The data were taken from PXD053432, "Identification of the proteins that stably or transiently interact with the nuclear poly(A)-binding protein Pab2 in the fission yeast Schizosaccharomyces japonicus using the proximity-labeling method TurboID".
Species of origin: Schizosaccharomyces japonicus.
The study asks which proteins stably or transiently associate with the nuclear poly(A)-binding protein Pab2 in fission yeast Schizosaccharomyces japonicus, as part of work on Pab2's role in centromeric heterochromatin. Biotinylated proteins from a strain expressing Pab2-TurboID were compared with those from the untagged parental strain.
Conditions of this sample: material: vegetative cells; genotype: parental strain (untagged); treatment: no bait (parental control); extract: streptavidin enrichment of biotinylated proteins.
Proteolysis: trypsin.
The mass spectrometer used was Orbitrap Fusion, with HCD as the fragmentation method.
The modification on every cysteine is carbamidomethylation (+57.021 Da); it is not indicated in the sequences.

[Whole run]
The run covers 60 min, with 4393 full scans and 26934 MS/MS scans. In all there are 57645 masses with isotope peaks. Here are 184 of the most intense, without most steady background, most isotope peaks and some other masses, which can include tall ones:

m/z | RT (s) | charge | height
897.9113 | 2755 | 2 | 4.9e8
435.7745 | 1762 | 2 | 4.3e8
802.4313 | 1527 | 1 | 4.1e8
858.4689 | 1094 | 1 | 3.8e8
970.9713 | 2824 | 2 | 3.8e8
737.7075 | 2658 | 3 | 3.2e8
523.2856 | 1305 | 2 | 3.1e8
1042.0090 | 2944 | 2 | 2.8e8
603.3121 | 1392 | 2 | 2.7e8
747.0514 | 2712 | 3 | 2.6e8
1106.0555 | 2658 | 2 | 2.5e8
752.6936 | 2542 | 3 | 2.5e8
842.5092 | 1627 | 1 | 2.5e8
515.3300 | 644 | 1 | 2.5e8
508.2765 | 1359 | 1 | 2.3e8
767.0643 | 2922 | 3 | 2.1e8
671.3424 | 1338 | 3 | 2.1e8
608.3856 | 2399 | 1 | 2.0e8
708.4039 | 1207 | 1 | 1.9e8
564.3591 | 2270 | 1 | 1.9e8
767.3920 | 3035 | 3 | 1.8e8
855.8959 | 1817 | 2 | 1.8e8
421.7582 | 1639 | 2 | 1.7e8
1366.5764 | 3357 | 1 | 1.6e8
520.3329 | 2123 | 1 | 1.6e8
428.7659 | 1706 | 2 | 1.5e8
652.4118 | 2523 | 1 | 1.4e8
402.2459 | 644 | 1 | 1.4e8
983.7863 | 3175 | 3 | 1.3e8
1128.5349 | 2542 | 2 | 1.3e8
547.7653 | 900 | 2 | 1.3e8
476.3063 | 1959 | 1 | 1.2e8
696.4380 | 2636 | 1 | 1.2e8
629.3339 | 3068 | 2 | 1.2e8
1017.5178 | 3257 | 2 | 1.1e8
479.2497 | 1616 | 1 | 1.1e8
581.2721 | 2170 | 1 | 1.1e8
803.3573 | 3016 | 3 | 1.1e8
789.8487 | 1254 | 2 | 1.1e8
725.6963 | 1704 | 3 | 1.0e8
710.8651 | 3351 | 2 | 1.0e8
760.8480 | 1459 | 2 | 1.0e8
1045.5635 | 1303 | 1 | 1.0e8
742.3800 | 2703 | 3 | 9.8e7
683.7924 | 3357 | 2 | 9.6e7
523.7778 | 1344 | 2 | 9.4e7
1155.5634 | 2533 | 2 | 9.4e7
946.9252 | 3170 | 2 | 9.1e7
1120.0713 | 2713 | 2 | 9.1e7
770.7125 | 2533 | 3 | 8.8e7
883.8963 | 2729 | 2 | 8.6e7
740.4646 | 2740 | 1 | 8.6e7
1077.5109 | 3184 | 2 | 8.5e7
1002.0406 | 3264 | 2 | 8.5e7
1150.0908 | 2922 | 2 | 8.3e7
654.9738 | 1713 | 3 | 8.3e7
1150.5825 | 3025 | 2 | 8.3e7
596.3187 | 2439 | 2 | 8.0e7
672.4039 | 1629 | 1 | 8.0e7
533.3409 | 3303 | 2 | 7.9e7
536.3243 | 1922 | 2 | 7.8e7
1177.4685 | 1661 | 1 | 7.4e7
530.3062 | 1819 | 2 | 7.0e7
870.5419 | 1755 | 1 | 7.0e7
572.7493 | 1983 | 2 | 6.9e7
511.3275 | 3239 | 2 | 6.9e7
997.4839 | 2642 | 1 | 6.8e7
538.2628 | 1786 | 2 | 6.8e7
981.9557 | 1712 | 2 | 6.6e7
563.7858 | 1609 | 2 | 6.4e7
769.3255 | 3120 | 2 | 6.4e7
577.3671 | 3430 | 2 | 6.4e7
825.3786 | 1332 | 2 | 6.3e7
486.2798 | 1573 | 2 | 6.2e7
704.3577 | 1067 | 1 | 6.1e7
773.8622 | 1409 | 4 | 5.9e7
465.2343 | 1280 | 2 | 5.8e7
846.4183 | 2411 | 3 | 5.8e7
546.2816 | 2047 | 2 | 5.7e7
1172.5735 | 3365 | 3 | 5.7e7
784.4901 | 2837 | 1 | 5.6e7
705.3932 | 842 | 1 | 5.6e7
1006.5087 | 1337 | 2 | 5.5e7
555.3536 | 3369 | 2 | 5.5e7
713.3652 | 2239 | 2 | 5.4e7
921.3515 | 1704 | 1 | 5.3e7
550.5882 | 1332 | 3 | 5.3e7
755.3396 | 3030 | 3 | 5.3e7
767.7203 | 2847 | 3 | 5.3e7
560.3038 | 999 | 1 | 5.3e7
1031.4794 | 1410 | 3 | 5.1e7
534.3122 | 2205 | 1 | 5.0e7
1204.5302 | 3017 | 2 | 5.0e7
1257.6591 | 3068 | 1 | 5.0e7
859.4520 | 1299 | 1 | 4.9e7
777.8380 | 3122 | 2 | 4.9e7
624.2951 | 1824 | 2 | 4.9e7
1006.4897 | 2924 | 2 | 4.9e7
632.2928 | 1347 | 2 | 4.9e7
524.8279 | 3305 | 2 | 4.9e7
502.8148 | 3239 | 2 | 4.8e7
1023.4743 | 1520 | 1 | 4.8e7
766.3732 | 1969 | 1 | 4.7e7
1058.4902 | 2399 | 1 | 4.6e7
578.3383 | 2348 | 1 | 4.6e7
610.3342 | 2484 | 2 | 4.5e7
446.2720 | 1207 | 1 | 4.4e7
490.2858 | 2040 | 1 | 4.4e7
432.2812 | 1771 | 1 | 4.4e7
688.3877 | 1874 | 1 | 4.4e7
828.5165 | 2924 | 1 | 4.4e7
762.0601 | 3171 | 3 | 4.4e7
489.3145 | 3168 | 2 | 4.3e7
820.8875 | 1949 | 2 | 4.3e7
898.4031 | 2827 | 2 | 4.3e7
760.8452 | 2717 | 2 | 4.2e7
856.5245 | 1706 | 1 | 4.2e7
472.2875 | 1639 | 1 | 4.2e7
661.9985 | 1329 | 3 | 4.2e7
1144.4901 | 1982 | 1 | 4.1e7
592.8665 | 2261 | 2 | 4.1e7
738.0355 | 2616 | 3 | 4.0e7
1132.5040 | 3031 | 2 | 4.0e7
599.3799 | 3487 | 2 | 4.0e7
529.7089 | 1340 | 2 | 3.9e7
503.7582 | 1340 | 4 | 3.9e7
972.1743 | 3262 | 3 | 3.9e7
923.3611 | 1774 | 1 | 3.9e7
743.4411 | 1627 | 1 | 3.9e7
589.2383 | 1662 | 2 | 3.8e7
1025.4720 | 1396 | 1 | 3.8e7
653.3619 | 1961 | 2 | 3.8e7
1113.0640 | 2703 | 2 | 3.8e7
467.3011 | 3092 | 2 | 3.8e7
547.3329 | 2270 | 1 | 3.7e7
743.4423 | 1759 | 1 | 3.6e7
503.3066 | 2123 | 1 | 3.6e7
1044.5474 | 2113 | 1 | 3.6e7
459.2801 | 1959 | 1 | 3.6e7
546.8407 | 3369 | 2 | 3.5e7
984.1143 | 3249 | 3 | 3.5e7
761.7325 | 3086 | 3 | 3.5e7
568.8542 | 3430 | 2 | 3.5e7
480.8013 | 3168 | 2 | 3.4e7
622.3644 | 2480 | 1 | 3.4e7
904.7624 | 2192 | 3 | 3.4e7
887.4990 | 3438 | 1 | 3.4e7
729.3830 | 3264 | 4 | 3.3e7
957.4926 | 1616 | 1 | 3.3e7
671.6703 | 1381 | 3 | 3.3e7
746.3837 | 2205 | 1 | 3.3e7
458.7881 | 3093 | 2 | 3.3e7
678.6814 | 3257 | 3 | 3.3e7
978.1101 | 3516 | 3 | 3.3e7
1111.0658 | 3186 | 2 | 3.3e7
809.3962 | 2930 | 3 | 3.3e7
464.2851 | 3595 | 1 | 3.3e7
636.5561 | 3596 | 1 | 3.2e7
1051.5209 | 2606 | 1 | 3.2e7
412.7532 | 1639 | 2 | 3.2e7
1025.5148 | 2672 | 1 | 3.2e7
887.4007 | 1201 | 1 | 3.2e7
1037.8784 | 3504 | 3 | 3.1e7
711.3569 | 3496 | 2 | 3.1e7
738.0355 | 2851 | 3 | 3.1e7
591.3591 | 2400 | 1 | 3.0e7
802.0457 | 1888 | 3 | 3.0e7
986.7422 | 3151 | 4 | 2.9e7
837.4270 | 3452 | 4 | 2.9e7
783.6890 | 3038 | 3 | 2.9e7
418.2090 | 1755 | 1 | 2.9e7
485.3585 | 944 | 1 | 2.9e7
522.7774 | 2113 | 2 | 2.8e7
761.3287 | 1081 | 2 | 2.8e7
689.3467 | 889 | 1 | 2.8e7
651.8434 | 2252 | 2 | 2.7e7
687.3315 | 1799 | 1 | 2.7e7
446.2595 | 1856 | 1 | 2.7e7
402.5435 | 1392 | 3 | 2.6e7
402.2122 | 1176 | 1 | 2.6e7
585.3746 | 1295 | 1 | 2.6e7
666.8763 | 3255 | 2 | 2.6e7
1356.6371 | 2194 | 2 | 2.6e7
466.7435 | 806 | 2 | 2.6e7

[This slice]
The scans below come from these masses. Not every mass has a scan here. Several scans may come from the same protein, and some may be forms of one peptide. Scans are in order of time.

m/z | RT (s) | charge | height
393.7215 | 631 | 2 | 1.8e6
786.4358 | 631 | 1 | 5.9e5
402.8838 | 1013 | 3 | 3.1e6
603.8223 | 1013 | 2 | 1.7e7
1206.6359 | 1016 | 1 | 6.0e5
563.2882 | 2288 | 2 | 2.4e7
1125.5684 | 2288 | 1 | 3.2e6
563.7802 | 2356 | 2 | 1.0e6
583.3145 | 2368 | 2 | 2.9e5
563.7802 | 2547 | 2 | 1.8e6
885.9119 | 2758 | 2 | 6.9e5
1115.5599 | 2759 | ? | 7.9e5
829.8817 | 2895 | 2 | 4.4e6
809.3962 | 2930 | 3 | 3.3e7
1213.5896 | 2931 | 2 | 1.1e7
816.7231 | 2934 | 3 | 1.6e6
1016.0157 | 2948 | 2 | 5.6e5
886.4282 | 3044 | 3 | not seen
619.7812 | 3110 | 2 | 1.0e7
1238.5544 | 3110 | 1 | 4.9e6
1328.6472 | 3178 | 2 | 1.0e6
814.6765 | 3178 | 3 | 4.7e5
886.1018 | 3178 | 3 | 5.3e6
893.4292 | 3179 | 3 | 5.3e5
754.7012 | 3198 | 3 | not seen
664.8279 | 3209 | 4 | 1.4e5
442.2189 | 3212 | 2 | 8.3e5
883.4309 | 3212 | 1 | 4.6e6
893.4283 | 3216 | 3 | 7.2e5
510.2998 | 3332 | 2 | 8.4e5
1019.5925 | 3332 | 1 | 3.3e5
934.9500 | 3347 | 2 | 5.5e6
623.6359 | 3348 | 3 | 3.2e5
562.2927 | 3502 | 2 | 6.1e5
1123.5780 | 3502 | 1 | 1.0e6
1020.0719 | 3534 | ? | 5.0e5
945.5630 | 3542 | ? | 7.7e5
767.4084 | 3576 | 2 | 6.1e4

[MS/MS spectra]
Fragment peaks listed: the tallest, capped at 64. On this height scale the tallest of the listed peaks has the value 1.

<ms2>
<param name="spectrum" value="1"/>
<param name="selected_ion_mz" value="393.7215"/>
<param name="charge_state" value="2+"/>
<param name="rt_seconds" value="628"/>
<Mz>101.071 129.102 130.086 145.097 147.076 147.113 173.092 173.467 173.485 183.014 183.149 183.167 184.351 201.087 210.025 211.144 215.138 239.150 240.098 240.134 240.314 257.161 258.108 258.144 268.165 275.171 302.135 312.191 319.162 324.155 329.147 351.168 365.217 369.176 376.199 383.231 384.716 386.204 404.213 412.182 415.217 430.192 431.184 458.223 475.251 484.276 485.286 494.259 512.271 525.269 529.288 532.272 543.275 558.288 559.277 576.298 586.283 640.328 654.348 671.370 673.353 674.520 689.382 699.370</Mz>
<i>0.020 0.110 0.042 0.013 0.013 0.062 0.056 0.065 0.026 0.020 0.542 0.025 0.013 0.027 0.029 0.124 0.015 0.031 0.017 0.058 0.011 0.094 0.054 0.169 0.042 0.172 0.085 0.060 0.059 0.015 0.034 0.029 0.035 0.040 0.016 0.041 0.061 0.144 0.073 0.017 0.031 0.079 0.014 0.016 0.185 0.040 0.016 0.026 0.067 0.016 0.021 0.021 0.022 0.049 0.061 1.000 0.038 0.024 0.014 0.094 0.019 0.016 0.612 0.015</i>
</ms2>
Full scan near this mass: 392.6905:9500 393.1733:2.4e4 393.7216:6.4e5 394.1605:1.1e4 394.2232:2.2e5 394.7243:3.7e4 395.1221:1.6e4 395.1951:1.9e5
Ranked matches:
1. PLTAEQK (99%)
Peaks accounted for:
  101.071 imm(Q)
  129.102 y1-H2O
  130.086 y1-NH3
  145.097 internal TA-CO
  147.113 y1
  173.092 internal TA
  183.149 a2
  201.087 internal AE
  211.144 b2
  215.138 internal LT
  240.098 internal EQ-H2O
  257.161 y2-H2O
  258.108 internal EQ
  258.144 y2-NH3
  275.171 y2
  302.135 internal TAE
  312.191 b3
  329.147 internal AEQ
  365.217 b4-H2O
  383.231 b4
  384.716 precursor-H2O++
  386.204 y3-H2O
  404.213 y3
  415.217 internal LTAE
  430.192 internal TAEQ
  458.223 y4-NH3
  475.251 y4
  484.276 a5
  494.259 b5-H2O
  512.271 b5
  558.288 y5-H2O
  559.277 y5-NH3
  576.298 y5
  640.328 b6
  671.370 y6-H2O
  689.382 y6

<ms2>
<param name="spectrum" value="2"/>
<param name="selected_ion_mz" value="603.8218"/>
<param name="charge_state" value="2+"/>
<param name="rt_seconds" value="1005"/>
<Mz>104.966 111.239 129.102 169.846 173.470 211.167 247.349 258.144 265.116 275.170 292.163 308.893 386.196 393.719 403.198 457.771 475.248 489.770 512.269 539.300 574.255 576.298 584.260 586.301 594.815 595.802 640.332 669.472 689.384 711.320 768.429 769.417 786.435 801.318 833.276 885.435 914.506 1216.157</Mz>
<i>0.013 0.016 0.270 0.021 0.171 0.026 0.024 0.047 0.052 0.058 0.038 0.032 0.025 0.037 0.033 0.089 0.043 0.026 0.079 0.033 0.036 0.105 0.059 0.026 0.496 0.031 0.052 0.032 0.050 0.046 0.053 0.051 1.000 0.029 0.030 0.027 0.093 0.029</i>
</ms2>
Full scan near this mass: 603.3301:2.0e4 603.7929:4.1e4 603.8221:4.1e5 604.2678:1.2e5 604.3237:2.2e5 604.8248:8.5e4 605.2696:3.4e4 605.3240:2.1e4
Relative to scan 1, this peptide measures about 420.20 Da heavier. The peaks in common include scan 1's y2, y4, y5 and y6.
Ranked matches:
1. EYKPLTAEQK (99%)
Peaks accounted for:
  129.102 y1-H2O
  258.144 y2-NH3
  265.116 a2
  275.170 y2
  292.163 internal YK
  386.196 y3-H2O
  393.719 y7++
  403.198 b3-H2O
  457.771 y8++
  475.248 y4
  512.269 internal PLTAE
  539.300 y9++
  576.298 y5
  594.815 precursor-H2O++
  640.332 internal PLTAEQ
  689.384 y6
  768.429 y7-H2O
  769.417 y7-NH3
  786.435 y7

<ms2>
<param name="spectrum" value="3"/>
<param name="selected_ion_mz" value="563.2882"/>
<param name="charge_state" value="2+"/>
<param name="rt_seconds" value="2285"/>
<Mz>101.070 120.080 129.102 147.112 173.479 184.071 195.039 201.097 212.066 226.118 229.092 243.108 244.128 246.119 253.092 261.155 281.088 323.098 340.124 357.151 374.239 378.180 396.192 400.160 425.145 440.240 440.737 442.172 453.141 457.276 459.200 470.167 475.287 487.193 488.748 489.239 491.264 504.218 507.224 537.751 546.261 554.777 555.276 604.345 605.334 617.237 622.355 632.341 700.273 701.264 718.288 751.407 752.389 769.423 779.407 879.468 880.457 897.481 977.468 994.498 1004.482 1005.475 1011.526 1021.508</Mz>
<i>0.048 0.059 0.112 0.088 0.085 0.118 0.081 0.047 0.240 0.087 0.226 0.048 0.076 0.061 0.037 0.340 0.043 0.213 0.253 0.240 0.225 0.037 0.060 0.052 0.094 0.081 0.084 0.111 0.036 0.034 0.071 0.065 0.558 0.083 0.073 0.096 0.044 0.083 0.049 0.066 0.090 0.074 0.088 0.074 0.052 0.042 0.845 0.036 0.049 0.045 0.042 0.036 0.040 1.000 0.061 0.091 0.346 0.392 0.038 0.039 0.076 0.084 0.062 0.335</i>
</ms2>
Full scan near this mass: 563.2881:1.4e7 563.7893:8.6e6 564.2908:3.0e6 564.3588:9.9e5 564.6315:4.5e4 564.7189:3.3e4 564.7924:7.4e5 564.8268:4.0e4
Ranked matches:
1. NNQFFTLNK (99%)
Peaks accounted for:
  101.070 imm(Q)
  120.080 imm(F)
  129.102 y1-H2O
  147.112 y1
  201.097 a2
  212.066 b2-NH3
  229.092 b2
  243.108 internal NQ
  244.128 y2-NH3
  261.155 y2
  340.124 b3-NH3
  357.151 b3
  374.239 y3
  378.180 internal FFT-H2O
  396.192 internal FFT
  440.240 y7-H2O++
  440.737 y7-H2O++ 13C
  457.276 y4-H2O
  475.287 y4
  487.193 b4-NH3
  504.218 b4
  554.777 precursor-NH3++
  555.276 precursor-NH3++ 13C
  604.345 y5-H2O
  605.334 y5-NH3
  622.355 y5
  751.407 y6-H2O
  752.389 y6-NH3
  769.423 y6
  879.468 y7-H2O
  880.457 y7-NH3
  897.481 y7
  994.498 y8-NH3
  1011.526 y8

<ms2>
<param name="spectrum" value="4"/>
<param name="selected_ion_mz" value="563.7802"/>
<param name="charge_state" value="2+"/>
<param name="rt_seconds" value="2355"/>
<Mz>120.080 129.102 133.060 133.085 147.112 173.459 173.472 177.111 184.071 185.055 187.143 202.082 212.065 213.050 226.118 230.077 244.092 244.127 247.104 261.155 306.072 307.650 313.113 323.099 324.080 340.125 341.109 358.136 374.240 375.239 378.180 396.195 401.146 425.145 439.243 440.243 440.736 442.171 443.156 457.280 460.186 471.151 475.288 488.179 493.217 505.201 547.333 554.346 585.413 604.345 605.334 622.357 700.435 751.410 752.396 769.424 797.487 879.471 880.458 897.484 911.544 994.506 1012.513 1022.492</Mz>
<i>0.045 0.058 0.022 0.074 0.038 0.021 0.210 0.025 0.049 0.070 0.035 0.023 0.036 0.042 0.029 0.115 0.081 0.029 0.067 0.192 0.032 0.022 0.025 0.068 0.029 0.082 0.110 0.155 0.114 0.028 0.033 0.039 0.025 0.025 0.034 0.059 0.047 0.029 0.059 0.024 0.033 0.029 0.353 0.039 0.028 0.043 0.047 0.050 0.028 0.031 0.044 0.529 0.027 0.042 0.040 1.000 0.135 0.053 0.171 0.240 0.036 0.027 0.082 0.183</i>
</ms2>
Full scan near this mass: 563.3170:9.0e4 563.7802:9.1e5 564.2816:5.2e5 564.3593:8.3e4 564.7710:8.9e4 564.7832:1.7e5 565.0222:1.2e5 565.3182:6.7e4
Compared with scan 3, this peptide measures about 0.98 Da heavier. The peaks in common include that scan's y1, y2, y3, y4, y5, y6 and y7. Shifted by that mass: scan 3's b2 to 230.077, b3 to 358.136, b4 to 505.201, y8 to 1012.513.
Ranked matches:
1. NN(deam)QFFTLNK (60%)
2. N(deam)NQFFTLNK (40%)
Peaks accounted for (best match):
  120.080 imm(F)
  129.102 y1-H2O
  147.112 y1
  202.082 a2
  212.065 b2-H2O
  213.050 b2-NH3
  230.077 b2
  244.092 internal N(deam)Q
  244.127 y2-NH3
  261.155 y2
  340.125 b3-H2O
  341.109 b3-NH3
  358.136 b3
  374.240 y3
  378.180 internal FFT-H2O
  396.195 internal FFT
  440.243 y7-H2O++
  440.736 y7-NH3++
  457.280 y4-H2O
  475.288 y4
  488.179 b4-NH3
  505.201 b4
  604.345 y5-H2O
  605.334 y5-NH3
  622.357 y5
  751.410 y6-H2O
  752.396 y6-NH3
  769.424 y6
  879.471 y7-H2O
  880.458 y7-NH3
  897.484 y7
  994.506 y8-H2O
  1012.513 y8

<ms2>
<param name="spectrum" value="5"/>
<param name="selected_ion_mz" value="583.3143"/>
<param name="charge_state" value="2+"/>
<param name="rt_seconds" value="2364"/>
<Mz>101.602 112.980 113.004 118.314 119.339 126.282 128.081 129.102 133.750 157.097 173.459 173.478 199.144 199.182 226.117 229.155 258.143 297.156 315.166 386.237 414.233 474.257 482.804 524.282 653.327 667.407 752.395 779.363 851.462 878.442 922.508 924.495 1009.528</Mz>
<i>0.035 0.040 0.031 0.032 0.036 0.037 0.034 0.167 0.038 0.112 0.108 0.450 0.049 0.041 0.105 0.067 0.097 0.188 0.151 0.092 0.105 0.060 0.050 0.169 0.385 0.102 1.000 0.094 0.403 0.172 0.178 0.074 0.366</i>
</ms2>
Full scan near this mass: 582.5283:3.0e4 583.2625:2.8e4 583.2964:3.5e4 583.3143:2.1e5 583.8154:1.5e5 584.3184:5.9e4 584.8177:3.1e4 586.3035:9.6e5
Ranked matches:
1. GVSAVVEYVSR (99%)
Peaks accounted for:
  129.102 a2
  157.097 b2
  199.144 internal VV
  226.117 b3-H2O
  258.143 internal VSA
  297.156 b4-H2O
  315.166 b4
  386.237 a5
  414.233 b5
  524.282 y4
  653.327 y5
  752.395 y6
  851.462 y7
  922.508 y8
  1009.528 y9

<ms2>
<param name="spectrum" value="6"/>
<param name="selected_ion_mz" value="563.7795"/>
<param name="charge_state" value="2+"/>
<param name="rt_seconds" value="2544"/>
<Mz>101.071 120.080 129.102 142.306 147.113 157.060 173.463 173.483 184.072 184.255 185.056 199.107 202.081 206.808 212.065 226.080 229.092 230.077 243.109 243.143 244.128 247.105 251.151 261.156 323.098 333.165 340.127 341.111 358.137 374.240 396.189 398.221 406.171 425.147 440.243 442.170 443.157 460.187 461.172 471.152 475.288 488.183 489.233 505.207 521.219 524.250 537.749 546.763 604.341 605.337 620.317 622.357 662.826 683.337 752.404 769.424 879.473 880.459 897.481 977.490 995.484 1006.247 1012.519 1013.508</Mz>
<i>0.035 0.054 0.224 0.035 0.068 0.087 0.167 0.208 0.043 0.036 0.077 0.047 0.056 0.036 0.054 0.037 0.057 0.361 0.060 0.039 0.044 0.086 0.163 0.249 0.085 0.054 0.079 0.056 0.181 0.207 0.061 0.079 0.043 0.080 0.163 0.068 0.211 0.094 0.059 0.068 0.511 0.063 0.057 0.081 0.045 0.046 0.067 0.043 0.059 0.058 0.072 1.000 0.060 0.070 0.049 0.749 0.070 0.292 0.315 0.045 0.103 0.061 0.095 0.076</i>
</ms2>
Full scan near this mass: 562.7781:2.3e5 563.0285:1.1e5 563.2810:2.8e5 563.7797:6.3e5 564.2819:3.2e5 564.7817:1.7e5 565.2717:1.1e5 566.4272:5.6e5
Against scan 3, this peptide measures about 0.98 Da heavier. Shared peaks include scan 3's y1, y2, y3, y4, y5, y6 and y7. Moved by the same mass: that scan's b2 to 230.077, b3 to 358.137, b4 to 505.207, y8 to 1012.519.
Ranked matches:
1. NN(deam)QFFTLNK (70%)
2. N(deam)NQFFTLNK (30%)
Peaks accounted for (best match):
  101.071 imm(Q)
  120.080 imm(F)
  129.102 y1-H2O
  147.113 y1
  202.081 a2
  212.065 b2-H2O
  230.077 b2
  243.143 y2-H2O
  244.128 y2-NH3
  261.156 y2
  340.127 b3-H2O
  341.111 b3-NH3
  358.137 b3
  374.240 y3
  396.189 internal FFT
  440.243 y7-H2O++
  475.288 y4
  505.207 b4
  524.250 internal QFFT
  604.341 y5-H2O
  622.357 y5
  752.404 y6-NH3
  769.424 y6
  879.473 y7-H2O
  880.459 y7-NH3
  897.481 y7
  995.484 y8-NH3
  1012.519 y8

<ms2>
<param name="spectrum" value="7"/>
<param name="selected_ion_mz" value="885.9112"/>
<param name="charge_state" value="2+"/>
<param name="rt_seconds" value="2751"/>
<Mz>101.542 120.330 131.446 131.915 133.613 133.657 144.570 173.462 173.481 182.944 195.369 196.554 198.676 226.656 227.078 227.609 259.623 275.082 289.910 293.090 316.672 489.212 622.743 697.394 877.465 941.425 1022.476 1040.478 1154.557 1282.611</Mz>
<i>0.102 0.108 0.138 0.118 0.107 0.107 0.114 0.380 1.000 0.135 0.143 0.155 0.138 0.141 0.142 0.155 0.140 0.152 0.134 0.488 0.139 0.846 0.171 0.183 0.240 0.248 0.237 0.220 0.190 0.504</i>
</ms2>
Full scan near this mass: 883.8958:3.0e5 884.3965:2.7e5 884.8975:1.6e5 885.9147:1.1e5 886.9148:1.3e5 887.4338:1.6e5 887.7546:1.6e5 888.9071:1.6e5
Ranked matches:
1. GSIHACLDSVIEPVNC (90%)
Peaks accounted for:
  275.082 y2-H2O
  293.090 y2
  489.212 y4
  941.425 b9
  1022.476 b10-H2O
  1040.478 b10
  1282.611 b12

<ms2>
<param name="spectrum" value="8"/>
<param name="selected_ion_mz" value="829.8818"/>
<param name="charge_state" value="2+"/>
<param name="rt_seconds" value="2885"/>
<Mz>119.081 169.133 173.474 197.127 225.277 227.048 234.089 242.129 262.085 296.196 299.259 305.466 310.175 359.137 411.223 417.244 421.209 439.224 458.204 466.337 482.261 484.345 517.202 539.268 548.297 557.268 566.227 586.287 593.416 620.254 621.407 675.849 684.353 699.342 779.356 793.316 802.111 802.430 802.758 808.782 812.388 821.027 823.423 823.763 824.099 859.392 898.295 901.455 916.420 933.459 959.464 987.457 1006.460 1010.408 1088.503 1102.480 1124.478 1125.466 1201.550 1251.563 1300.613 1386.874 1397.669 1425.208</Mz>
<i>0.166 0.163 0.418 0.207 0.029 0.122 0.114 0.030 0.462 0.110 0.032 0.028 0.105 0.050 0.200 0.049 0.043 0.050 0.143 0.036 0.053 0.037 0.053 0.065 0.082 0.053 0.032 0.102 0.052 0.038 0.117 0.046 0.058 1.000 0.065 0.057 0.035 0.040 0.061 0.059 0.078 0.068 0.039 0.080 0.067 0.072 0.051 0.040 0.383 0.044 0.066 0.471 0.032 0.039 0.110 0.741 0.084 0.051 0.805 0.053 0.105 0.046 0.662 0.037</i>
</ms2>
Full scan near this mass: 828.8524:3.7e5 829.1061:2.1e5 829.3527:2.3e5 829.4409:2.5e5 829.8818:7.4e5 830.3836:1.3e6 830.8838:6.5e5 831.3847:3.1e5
Ranked matches:
1. TCPVVDAGCLFEYK (99%)
Peaks accounted for:
  169.133 internal PV-CO
  197.127 internal PV
  234.089 a2
  262.085 b2
  296.196 internal PVV
  310.175 y2
  359.137 b3
  411.223 internal PVVD
  421.209 y3-H2O
  439.224 y3
  458.204 b4
  482.261 internal PVVDA
  539.268 b5-H2O
  557.268 b5
  586.287 y4
  699.342 y12++
  779.356 y13++
  859.392 y6
  916.420 y7
  987.457 y8
  1102.480 y9
  1201.550 y10
  1300.613 y11
  1397.669 y12

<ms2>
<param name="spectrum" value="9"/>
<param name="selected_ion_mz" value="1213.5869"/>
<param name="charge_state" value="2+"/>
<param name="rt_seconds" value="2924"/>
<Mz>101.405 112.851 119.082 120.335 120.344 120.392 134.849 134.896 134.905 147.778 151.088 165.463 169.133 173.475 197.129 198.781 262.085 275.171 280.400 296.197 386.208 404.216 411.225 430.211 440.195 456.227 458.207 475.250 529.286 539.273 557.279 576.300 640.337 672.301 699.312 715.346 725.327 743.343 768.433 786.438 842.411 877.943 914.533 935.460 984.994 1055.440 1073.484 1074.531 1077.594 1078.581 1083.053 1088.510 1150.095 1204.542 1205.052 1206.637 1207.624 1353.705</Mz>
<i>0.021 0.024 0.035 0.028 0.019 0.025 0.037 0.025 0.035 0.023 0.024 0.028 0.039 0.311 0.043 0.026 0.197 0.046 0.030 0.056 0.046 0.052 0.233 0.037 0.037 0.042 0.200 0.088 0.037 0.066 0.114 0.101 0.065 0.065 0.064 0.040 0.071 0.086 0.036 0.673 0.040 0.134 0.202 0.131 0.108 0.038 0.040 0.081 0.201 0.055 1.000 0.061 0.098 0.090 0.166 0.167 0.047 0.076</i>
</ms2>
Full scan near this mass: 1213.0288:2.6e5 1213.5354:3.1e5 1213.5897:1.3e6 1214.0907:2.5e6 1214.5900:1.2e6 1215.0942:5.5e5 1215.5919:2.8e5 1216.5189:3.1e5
Against scan 8, the neutral mass is about 767.41 Da heavier. Recurring here: scan 8's b2, b4 and b5. Shifted by that mass, divided by the ion's charge: scan 8's y2 to 1077.594 (y9 here), y3 to 1206.637 (y10 here), y4 to 1353.705 (y11 here), y12++ to 1083.053 (y19++ here).
Ranked matches:
1. TCPVVDAGCLFEYKPLTAEQK (99%)
Peaks accounted for:
  169.133 internal PV-CO
  197.129 internal PV
  262.085 b2
  275.171 y2
  296.197 internal PVV
  386.208 y3-H2O
  404.216 y3
  411.225 internal PVVD
  430.211 a4
  440.195 b4-H2O
  456.227 internal CPVV
  458.207 b4
  475.250 y4
  539.273 b5-H2O
  557.279 b5
  576.300 y5
  672.301 b6
  715.346 a7
  725.327 b7-H2O
  743.343 b7
  768.433 y7-H2O
  786.438 y7
  877.943 y15++
  914.533 y8
  935.460 y16++
  984.994 y17++
  1073.484 b10
  1074.531 y19-NH3++
  1077.594 y9
  1083.053 y19++
  1206.637 y10
  1353.705 y11

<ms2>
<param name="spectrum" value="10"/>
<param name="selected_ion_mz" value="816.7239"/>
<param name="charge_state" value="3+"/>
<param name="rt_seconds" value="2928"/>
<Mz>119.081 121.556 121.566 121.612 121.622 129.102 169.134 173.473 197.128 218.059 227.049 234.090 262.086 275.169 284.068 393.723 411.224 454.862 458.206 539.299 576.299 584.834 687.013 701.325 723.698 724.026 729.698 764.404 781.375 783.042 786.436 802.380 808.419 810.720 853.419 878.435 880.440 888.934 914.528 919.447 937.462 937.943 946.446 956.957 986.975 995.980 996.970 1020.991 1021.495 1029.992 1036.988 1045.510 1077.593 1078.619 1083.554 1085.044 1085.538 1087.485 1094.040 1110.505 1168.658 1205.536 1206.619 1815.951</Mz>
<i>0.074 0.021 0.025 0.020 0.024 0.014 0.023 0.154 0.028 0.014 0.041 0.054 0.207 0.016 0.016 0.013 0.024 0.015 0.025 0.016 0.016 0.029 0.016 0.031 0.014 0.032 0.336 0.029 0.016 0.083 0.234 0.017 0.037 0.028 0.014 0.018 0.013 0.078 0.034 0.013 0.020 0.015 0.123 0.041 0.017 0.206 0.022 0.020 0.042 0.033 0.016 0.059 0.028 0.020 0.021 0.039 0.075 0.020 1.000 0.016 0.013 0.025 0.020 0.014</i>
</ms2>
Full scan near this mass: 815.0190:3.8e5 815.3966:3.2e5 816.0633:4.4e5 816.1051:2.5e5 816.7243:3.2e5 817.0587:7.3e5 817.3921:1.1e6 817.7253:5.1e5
Against scan 9, the neutral mass is about 21.99 Da heavier. The peaks in common include that scan's b2, b4, y2, y5, y7, y8 and y9. Moved by the same mass, divided by the ion's charge: scan 9's y15++ to 888.934, y16++ to 946.446, y17++ to 995.980, y19++ to 1094.040.
Ranked matches:
1. TCPVVDAGCLFEYKPLTAEQK, carrying a sodium ion in place of a proton (+21.982 Da) at an undetermined site (90%)
Peaks accounted for:
  129.102 y1-H2O
  169.134 internal PV-CO
  197.128 internal PV
  218.059 internal GC
  234.090 a2
  262.086 b2
  275.169 y2
  393.723 y7++
  411.224 internal PVVD
  458.206 b4
  539.299 y9++
  576.299 y5
  729.698 y19+++
  783.042 y20+++
  786.436 y7
  810.720 precursor-H2O+++
  853.419 y14++
  888.934 y15++
  914.528 y8
  946.446 y16++
  986.975 y17-H2O++
  995.980 y17++
  1045.510 y18++
  1077.593 y9
  1085.044 y19-H2O++
  1085.538 y19-NH3++
  1094.040 y19++

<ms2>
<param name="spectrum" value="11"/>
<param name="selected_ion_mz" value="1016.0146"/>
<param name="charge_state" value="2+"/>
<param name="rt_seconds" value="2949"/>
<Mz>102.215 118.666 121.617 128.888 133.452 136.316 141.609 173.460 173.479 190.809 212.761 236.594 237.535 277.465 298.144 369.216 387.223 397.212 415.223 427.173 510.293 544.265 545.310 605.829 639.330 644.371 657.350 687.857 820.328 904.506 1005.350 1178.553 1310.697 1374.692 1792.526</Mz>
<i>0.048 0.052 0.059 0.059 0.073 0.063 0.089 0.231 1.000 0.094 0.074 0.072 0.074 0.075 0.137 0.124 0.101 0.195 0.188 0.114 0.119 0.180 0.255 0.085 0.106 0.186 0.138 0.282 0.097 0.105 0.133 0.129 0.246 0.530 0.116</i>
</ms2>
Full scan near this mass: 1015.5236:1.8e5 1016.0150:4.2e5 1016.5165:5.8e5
Ranked matches:
1. LDSVIEPVNCM(ox)LVELQR (90%)
Peaks accounted for:
  298.144 b3-H2O
  397.212 b4-H2O
  415.223 b4
  510.293 b5-H2O
  545.310 y4
  639.330 y10++
  644.371 y5
  657.350 b6
  687.857 y11++
  904.506 y7
  1178.553 y9
  1310.697 y11-CH4SO
  1374.692 y11

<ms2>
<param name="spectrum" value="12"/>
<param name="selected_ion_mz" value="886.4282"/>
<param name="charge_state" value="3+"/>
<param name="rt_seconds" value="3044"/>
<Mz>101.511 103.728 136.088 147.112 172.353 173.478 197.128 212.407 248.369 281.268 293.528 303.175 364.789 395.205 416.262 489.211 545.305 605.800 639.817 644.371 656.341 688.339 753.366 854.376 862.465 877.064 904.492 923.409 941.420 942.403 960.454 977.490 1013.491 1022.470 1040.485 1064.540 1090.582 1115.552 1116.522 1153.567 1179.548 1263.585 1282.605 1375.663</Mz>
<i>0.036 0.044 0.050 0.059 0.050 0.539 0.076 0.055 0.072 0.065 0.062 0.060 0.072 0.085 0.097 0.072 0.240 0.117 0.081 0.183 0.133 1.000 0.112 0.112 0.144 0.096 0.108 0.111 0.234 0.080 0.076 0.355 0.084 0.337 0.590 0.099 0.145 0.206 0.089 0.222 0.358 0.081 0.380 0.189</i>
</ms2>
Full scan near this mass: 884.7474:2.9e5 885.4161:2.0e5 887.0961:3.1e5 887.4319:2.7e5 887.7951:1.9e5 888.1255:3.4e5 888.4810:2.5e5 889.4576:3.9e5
Relative to scan 11, the neutral mass is about 626.25 Da heavier. The peaks in common include scan 11's y4, y5 and y7.
Ranked matches:
1. GSIHACLDSVIEPVN(deam)CM(ox)LVELQR (99%)
Peaks accounted for:
  197.128 internal PV
  303.175 y2
  395.205 b4
  416.262 y3
  545.305 y4
  639.817 y10++
  644.371 y5
  656.341 y11-CH4SO++
  688.339 y11++
  854.376 b8
  904.492 y7
  923.409 b9-H2O
  941.420 b9
  942.403 b17-NH3++
  1022.470 b10-H2O
  1040.485 b10
  1064.540 y8
  1115.552 y9-CH4SO
  1153.567 b11
  1179.548 y9
  1282.605 b12
  1375.663 y11

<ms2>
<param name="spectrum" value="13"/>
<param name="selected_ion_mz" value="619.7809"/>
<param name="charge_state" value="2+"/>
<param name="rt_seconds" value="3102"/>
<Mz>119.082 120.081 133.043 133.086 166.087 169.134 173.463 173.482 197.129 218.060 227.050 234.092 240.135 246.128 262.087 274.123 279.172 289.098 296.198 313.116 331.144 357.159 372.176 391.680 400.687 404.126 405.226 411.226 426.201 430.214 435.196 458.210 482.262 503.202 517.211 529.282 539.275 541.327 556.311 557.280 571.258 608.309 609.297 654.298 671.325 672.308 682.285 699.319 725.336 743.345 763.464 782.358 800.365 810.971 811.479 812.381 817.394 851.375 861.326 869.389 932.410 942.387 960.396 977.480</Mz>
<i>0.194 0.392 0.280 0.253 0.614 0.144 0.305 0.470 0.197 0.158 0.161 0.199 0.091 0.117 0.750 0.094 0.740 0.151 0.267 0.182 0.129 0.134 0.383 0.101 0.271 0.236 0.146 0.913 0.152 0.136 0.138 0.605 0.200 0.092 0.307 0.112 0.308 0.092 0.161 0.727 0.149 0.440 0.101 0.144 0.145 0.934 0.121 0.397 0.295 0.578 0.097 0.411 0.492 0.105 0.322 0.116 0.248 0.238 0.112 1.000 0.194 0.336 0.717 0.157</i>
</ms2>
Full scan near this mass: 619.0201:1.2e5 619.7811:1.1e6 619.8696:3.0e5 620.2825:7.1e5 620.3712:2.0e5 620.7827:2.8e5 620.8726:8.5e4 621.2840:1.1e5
Relative to scan 8, this peptide measures about 420.20 Da lighter. The peaks in common include that scan's b2, b4 and b5. Moved by the same mass: scan 8's y4 to 166.087 (y1 here), y9 to 682.285 (y6 here), y12 to 977.480 (y9 here).
Ranked matches:
1. TCPVVDAGCLF (99%)
Peaks accounted for:
  120.081 imm(F)
  133.043 imm(C(cam))
  166.087 y1
  169.134 internal PV-CO
  197.129 internal PV
  218.060 internal GC
  234.092 a2
  246.128 internal CL-CO
  262.087 b2
  274.123 internal CL
  279.172 y2
  289.098 internal AGC
  296.198 internal PVV
  331.144 a3
  357.159 internal CPV
  404.126 internal DAGC
  411.226 internal PVVD
  430.214 a4
  458.210 b4
  482.262 internal PVVDA
  529.282 a5
  557.280 b5
  654.298 b6-H2O
  672.308 b6
  682.285 y6
  725.336 b7-H2O
  743.345 b7
  782.358 b8-H2O
  800.365 b8
  942.387 b9-H2O
  960.396 b9
  977.480 y9

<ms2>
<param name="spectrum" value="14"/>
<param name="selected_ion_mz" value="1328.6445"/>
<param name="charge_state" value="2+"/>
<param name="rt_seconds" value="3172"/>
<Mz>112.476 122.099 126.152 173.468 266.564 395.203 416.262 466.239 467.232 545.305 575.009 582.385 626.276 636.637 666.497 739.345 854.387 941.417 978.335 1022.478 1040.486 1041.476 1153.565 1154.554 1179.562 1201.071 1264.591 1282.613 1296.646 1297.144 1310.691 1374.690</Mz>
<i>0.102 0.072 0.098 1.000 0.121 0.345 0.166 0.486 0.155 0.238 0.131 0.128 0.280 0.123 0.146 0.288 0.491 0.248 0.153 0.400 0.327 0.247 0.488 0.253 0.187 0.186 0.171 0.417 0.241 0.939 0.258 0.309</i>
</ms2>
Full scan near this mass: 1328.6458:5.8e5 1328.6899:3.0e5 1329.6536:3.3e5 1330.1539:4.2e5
Compared with scan 12, this peptide measures about 0.99 Da lighter. Shared peaks include scan 12's b4, b8, b9, b10, b11, b12, y3 and y4. Moved by the same mass: that scan's y11 to 1374.690.
Ranked matches:
1. GSIHACLDSVIEPVNCM(ox)LVELQR (99%)
Peaks accounted for:
  395.203 b4
  416.262 y3
  466.239 b5
  545.305 y4
  626.276 b6
  854.387 b8
  941.417 b9
  1022.478 b10-H2O
  1040.486 b10
  1153.565 b11
  1264.591 b12-H2O
  1282.613 b12
  1296.646 precursor-CH4SO++
  1310.691 y11-CH4SO
  1374.690 y11

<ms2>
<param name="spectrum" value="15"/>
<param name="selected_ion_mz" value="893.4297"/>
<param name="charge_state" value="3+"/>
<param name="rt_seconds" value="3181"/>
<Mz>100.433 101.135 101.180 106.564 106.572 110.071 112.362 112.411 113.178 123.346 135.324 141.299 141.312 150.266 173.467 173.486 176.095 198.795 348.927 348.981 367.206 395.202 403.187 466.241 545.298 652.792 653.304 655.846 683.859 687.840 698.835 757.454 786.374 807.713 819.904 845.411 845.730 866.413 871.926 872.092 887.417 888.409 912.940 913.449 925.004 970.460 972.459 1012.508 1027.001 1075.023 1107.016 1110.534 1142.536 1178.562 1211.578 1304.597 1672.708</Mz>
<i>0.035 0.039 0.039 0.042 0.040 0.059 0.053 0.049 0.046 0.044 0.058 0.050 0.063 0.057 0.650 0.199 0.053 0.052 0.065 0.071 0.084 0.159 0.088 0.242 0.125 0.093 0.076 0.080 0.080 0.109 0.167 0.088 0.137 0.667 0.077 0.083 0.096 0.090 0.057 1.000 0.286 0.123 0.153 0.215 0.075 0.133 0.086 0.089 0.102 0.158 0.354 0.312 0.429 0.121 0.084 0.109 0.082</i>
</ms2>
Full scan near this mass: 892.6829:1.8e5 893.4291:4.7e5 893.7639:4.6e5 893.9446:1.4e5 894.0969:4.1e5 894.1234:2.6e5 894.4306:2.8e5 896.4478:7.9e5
Ranked matches:
1. GSIHACLDSVIEPVNCM(ox)LVELQR, carrying a sodium ion in place of a proton (+21.982 Da) at an undetermined site (40%)
Peaks accounted for:
  110.071 imm(H)
  367.206 a4
  395.202 b4
  466.241 b5
  545.298 y4
  652.792 b12++
  655.846 y11-CH4SO++
  687.840 y11++
  757.454 y6
  807.713 y20+++
  819.904 y13++
  845.411 y21+++
  872.092 precursor-CH4SO+++
  887.417 precursor-H2O+++
  912.940 y15++
  913.449 y15++ 13C
  970.460 y16++
  1027.001 y17++
  1075.023 y18-CH4SO++
  1107.016 y18++
  1110.534 y19-CH4SO++
  1142.536 y19++
  1178.562 y9
  1304.597 b12

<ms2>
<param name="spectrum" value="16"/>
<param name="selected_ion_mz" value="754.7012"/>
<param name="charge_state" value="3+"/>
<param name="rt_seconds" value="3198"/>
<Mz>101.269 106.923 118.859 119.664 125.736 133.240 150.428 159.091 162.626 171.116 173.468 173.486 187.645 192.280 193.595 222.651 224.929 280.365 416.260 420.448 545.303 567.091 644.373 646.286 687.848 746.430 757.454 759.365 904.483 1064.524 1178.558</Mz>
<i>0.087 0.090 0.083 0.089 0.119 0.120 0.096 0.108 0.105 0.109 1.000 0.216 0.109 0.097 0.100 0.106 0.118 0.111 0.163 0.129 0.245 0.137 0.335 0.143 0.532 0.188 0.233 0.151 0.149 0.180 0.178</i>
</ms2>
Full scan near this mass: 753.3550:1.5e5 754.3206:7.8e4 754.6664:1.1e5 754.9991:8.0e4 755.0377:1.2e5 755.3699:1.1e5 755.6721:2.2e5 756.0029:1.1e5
Relative to scan 11, the neutral mass is about 231.07 Da heavier. The peaks in common include that scan's y4, y5, y9 and y11++. Shifted by that mass: that scan's b4 to 646.286 (b6 here).
Ranked matches:
1. ACLDSVIEPVNCM(ox)LVELQR (99%)
Peaks accounted for:
  416.260 y3
  545.303 y4
  644.373 y5
  646.286 b6
  687.848 y11++
  757.454 y6
  759.365 b7
  904.483 y7
  1064.524 y8
  1178.558 y9

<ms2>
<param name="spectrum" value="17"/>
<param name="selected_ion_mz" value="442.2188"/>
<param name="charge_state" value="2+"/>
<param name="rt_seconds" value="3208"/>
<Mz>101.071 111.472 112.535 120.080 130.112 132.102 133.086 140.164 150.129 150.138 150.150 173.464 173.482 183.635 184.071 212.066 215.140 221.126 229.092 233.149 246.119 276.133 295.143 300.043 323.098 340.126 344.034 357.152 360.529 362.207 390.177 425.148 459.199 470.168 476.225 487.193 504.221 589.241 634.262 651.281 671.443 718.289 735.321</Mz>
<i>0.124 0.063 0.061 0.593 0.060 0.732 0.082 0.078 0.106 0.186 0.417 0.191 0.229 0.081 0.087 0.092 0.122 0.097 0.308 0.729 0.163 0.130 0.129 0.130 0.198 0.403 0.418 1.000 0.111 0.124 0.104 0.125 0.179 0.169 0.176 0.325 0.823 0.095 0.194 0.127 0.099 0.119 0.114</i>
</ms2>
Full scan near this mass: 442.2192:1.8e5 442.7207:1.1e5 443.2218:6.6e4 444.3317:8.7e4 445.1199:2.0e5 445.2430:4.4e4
Against scan 3, this peptide measures about 242.14 Da lighter. Shared peaks include scan 3's b2, b3 and b4. Shifted by that mass: that scan's y3 to 132.102 (y1 here), y4 to 233.149 (y2 here).
Ranked matches:
1. NNQFFTL (98%)
Peaks accounted for:
  101.071 imm(Q)
  120.080 imm(F)
  132.102 y1
  212.066 b2-NH3
  215.140 y2-H2O
  229.092 b2
  233.149 y2
  276.133 internal QF
  295.143 internal FF
  340.126 b3-NH3
  357.152 b3
  362.207 y3-H2O
  390.177 internal NQF
  476.225 a4
  487.193 b4-NH3
  504.221 b4
  634.262 b5-NH3
  651.281 b5

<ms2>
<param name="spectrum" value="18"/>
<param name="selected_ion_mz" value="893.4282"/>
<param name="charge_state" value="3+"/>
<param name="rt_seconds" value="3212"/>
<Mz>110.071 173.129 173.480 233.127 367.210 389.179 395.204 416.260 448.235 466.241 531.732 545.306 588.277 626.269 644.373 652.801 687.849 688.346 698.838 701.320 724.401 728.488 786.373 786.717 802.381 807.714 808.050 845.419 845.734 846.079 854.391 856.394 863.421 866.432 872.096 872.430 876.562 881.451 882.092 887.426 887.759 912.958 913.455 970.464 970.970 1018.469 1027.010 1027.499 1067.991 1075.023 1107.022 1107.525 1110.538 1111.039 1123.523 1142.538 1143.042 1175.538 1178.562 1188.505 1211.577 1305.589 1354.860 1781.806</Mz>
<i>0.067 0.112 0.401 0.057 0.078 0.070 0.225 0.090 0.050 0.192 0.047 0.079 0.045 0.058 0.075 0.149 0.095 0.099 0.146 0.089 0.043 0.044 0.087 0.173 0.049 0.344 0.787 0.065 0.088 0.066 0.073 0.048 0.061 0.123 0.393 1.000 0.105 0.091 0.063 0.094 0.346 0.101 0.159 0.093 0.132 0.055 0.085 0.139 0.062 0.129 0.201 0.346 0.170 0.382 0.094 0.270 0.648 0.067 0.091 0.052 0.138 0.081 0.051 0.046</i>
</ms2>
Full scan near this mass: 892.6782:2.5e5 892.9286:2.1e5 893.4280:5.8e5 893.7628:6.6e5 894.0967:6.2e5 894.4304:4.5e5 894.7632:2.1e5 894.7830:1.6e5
Ranked matches: none found

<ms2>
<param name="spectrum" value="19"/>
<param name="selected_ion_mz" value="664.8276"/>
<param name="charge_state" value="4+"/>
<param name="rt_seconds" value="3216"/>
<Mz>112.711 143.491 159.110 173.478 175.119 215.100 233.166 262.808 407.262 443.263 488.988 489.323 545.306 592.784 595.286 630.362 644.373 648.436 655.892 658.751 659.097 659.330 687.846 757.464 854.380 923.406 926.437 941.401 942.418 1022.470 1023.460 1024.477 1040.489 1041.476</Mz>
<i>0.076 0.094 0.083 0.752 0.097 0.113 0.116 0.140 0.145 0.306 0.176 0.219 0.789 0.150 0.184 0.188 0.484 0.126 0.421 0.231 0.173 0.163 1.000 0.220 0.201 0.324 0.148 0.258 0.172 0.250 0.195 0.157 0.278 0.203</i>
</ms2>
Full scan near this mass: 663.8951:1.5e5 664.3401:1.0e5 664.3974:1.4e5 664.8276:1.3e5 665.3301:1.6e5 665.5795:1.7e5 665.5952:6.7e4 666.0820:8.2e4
Same neutral mass as scan 14, in a different charge state. Shared peaks include scan 14's b8, b9, b10 and y4.
Ranked matches:
1. GSIHACLDSVIEPVNCM(ox)LVELQR (90%)
Peaks accounted for:
  175.119 y1
  545.306 y4
  644.373 y5
  687.846 y11++
  757.464 y6
  854.380 b8
  923.406 b9-H2O
  941.401 b9
  1022.470 b10-H2O
  1040.489 b10

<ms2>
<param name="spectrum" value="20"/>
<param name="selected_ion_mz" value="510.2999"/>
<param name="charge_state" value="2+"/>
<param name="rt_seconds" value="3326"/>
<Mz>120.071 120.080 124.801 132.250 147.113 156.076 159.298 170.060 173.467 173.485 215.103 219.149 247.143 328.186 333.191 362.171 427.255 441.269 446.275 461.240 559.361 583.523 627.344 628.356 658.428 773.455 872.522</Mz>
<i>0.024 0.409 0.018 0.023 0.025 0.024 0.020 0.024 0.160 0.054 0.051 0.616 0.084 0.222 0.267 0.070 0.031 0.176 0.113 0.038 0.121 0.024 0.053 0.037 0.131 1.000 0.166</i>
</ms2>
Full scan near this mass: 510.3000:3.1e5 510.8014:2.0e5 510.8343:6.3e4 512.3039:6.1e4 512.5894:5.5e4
Ranked matches:
1. FVDVLLWK (99%)
Peaks accounted for:
  120.080 imm(F)
  147.113 y1
  215.103 internal VD
  219.149 a2
  247.143 b2
  328.186 internal DVL
  333.191 y2
  362.171 b3
  427.255 internal VDVL
  441.269 internal DVLL
  446.275 y3
  461.240 b4
  559.361 y4
  658.428 y5
  773.455 y6
  872.522 y7

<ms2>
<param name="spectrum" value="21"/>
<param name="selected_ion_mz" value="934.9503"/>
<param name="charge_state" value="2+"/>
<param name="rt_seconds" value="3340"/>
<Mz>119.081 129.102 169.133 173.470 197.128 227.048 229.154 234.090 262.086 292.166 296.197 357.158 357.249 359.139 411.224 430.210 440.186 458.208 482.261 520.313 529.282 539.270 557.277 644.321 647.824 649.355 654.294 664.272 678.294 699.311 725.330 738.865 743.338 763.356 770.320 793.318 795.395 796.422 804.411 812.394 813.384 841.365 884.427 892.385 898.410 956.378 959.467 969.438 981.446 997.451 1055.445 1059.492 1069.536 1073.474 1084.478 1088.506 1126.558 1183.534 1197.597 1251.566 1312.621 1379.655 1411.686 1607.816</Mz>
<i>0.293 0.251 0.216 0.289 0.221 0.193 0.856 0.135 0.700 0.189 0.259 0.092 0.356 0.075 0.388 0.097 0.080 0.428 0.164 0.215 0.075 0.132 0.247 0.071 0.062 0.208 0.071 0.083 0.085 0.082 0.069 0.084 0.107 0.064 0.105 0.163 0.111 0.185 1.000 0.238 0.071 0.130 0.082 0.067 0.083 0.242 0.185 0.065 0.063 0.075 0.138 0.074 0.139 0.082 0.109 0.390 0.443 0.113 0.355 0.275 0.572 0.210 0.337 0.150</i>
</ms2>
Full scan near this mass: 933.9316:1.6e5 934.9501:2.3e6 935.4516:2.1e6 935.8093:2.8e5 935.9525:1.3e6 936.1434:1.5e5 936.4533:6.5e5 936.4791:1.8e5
Relative to scan 8, this peptide measures about 210.14 Da heavier. Recurring here: that scan's b2, b3, b4 and b5. Moved by the same mass: scan 8's y2 to 520.313 (y4 here), y3 to 649.355 (y5 here), y4 to 796.422 (y6 here), y6 to 1069.536 (y8 here), y7 to 1126.558 (y9 here).
Ranked matches:
1. TCPVVDAGCLFEYKPL (99%)
Peaks accounted for:
  169.133 internal PV-CO
  197.128 internal PV
  229.154 y2
  234.090 a2
  262.086 b2
  292.166 internal YK
  296.197 internal PVV
  357.158 internal CPV
  357.249 y3
  359.139 b3
  411.224 internal PVVD
  430.210 a4
  458.208 b4
  482.261 internal PVVDA
  520.313 y4
  529.282 a5
  539.270 b5-H2O
  557.277 b5
  649.355 y5
  654.294 b6-H2O
  725.330 b7-H2O
  743.338 b7
  795.395 y14-H2O++
  796.422 y6
  804.411 y14++
  884.427 y15++
  1069.536 y8
  1073.474 b10
  1126.558 y9
  1197.597 y10
  1312.621 y11
  1411.686 y12
  1607.816 y14

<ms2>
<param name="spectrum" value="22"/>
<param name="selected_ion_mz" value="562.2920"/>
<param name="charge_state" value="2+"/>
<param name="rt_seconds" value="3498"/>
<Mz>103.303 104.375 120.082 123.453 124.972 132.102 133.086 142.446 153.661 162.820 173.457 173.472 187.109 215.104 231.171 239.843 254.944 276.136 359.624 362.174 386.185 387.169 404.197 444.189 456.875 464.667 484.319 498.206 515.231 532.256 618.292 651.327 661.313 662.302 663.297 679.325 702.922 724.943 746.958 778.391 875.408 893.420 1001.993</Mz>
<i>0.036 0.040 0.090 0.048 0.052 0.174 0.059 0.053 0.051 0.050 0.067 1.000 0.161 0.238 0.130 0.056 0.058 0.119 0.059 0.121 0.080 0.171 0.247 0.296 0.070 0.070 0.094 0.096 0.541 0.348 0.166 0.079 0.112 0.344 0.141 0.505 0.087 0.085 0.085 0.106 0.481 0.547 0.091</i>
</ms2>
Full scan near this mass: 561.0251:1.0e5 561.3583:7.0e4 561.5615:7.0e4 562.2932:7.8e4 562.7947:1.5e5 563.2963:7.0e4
Ranked matches:
1. QFQGAFVDVL (99%)
Peaks accounted for:
  120.082 imm(F)
  132.102 y1
  187.109 internal VD-CO
  215.104 internal VD
  231.171 y2
  276.136 b2
  362.174 internal FVD
  386.185 b3-H2O
  387.169 b3-NH3
  404.197 b3
  444.189 b4-NH3
  515.231 b5-NH3
  532.256 b5
  651.327 a6
  661.313 b6-H2O
  662.302 b6-NH3
  679.325 b6
  778.391 b7
  875.408 b8-H2O
  893.420 b8

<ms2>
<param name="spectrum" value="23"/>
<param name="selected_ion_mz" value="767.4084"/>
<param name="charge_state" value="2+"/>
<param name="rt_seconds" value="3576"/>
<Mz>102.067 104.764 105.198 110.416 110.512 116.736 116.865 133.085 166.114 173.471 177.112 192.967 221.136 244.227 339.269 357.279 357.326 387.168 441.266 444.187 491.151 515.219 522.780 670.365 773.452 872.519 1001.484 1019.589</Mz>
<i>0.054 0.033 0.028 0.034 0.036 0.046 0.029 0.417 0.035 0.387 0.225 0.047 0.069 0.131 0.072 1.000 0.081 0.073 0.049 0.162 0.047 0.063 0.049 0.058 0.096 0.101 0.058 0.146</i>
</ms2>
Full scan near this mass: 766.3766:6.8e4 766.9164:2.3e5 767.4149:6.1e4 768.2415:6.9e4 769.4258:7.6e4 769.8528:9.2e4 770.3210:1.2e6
Ranked matches:
1. (pyro)-QFQGAFVDVLLWK (90%)
Peaks accounted for:
  387.168 b3
  444.187 b4
  515.219 b5
  773.452 y6
  872.519 y7
  1019.589 y8

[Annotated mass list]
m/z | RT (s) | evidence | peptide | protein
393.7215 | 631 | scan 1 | PLTAEQK | rtn1
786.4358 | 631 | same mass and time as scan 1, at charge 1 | PLTAEQK | rtn1
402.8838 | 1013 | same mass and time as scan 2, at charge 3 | EYKPLTAEQK | rtn1
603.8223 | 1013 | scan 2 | EYKPLTAEQK | rtn1
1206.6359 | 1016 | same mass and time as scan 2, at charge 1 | EYKPLTAEQK | rtn1
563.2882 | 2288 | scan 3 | NNQFFTLNK | rtn1
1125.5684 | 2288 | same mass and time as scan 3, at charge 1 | NNQFFTLNK | rtn1
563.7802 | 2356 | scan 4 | NN(deam)QFFTLNK (site uncertain) | rtn1
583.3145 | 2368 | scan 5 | GVSAVVEYVSR | rtn1
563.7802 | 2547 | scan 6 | NN(deam)QFFTLNK (site uncertain) | rtn1
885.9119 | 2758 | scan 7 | GSIHACLDSVIEPVNC | rtn1
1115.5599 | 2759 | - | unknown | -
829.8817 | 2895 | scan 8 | TCPVVDAGCLFEYK | rtn1
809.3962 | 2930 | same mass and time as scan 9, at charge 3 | TCPVVDAGCLFEYKPLTAEQK | rtn1
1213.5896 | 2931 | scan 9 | TCPVVDAGCLFEYKPLTAEQK | rtn1
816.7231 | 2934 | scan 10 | TCPVVDAGCLFEYKPLTAEQK and a sodium ion in place of a proton (+21.982 Da), position not fixed by the fragments | rtn1
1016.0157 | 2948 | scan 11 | LDSVIEPVNCM(ox)LVELQR | rtn1
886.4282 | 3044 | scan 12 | GSIHACLDSVIEPVN(deam)CM(ox)LVELQR | rtn1
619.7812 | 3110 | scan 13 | TCPVVDAGCLF | rtn1
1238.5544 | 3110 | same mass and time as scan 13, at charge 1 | TCPVVDAGCLF | rtn1
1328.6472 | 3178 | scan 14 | GSIHACLDSVIEPVNCM(ox)LVELQR | rtn1
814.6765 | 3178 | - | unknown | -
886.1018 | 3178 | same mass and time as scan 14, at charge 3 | GSIHACLDSVIEPVNCM(ox)LVELQR | rtn1
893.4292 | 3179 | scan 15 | GSIHACLDSVIEPVNCM(ox)LVELQR, carrying a sodium ion in place of a proton (+21.982 Da) at an undetermined site (only a guess) | rtn1, if the peptide is right
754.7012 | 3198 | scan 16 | ACLDSVIEPVNCM(ox)LVELQR | rtn1
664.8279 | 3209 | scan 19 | GSIHACLDSVIEPVNCM(ox)LVELQR | rtn1
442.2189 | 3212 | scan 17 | NNQFFTL | rtn1
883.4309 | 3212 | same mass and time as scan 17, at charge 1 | NNQFFTL | rtn1
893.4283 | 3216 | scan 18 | unknown | -
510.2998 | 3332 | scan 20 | FVDVLLWK | rtn1
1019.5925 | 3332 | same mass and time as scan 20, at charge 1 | FVDVLLWK | rtn1
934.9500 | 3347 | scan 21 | TCPVVDAGCLFEYKPL | rtn1
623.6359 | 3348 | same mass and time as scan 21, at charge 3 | TCPVVDAGCLFEYKPL | rtn1
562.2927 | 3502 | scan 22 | QFQGAFVDVL | rtn1
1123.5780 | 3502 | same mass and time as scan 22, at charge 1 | QFQGAFVDVL | rtn1
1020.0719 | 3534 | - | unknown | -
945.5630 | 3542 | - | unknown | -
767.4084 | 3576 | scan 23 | (pyro)-QFQGAFVDVLLWK | rtn1

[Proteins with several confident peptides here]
- Scans 1, 2, 3, 4, 5, 6, 7, 8, 9, 10, 11, 12, 13, 14, 16, 17, 19, 20, 21, 22 and 23: 16 peptides of Reticulon-like protein (rtn1, B6JZ25). These scans cover residues 201-234, 271-281 and 296-327 of its 425 residues. Scan 15 may belong here too.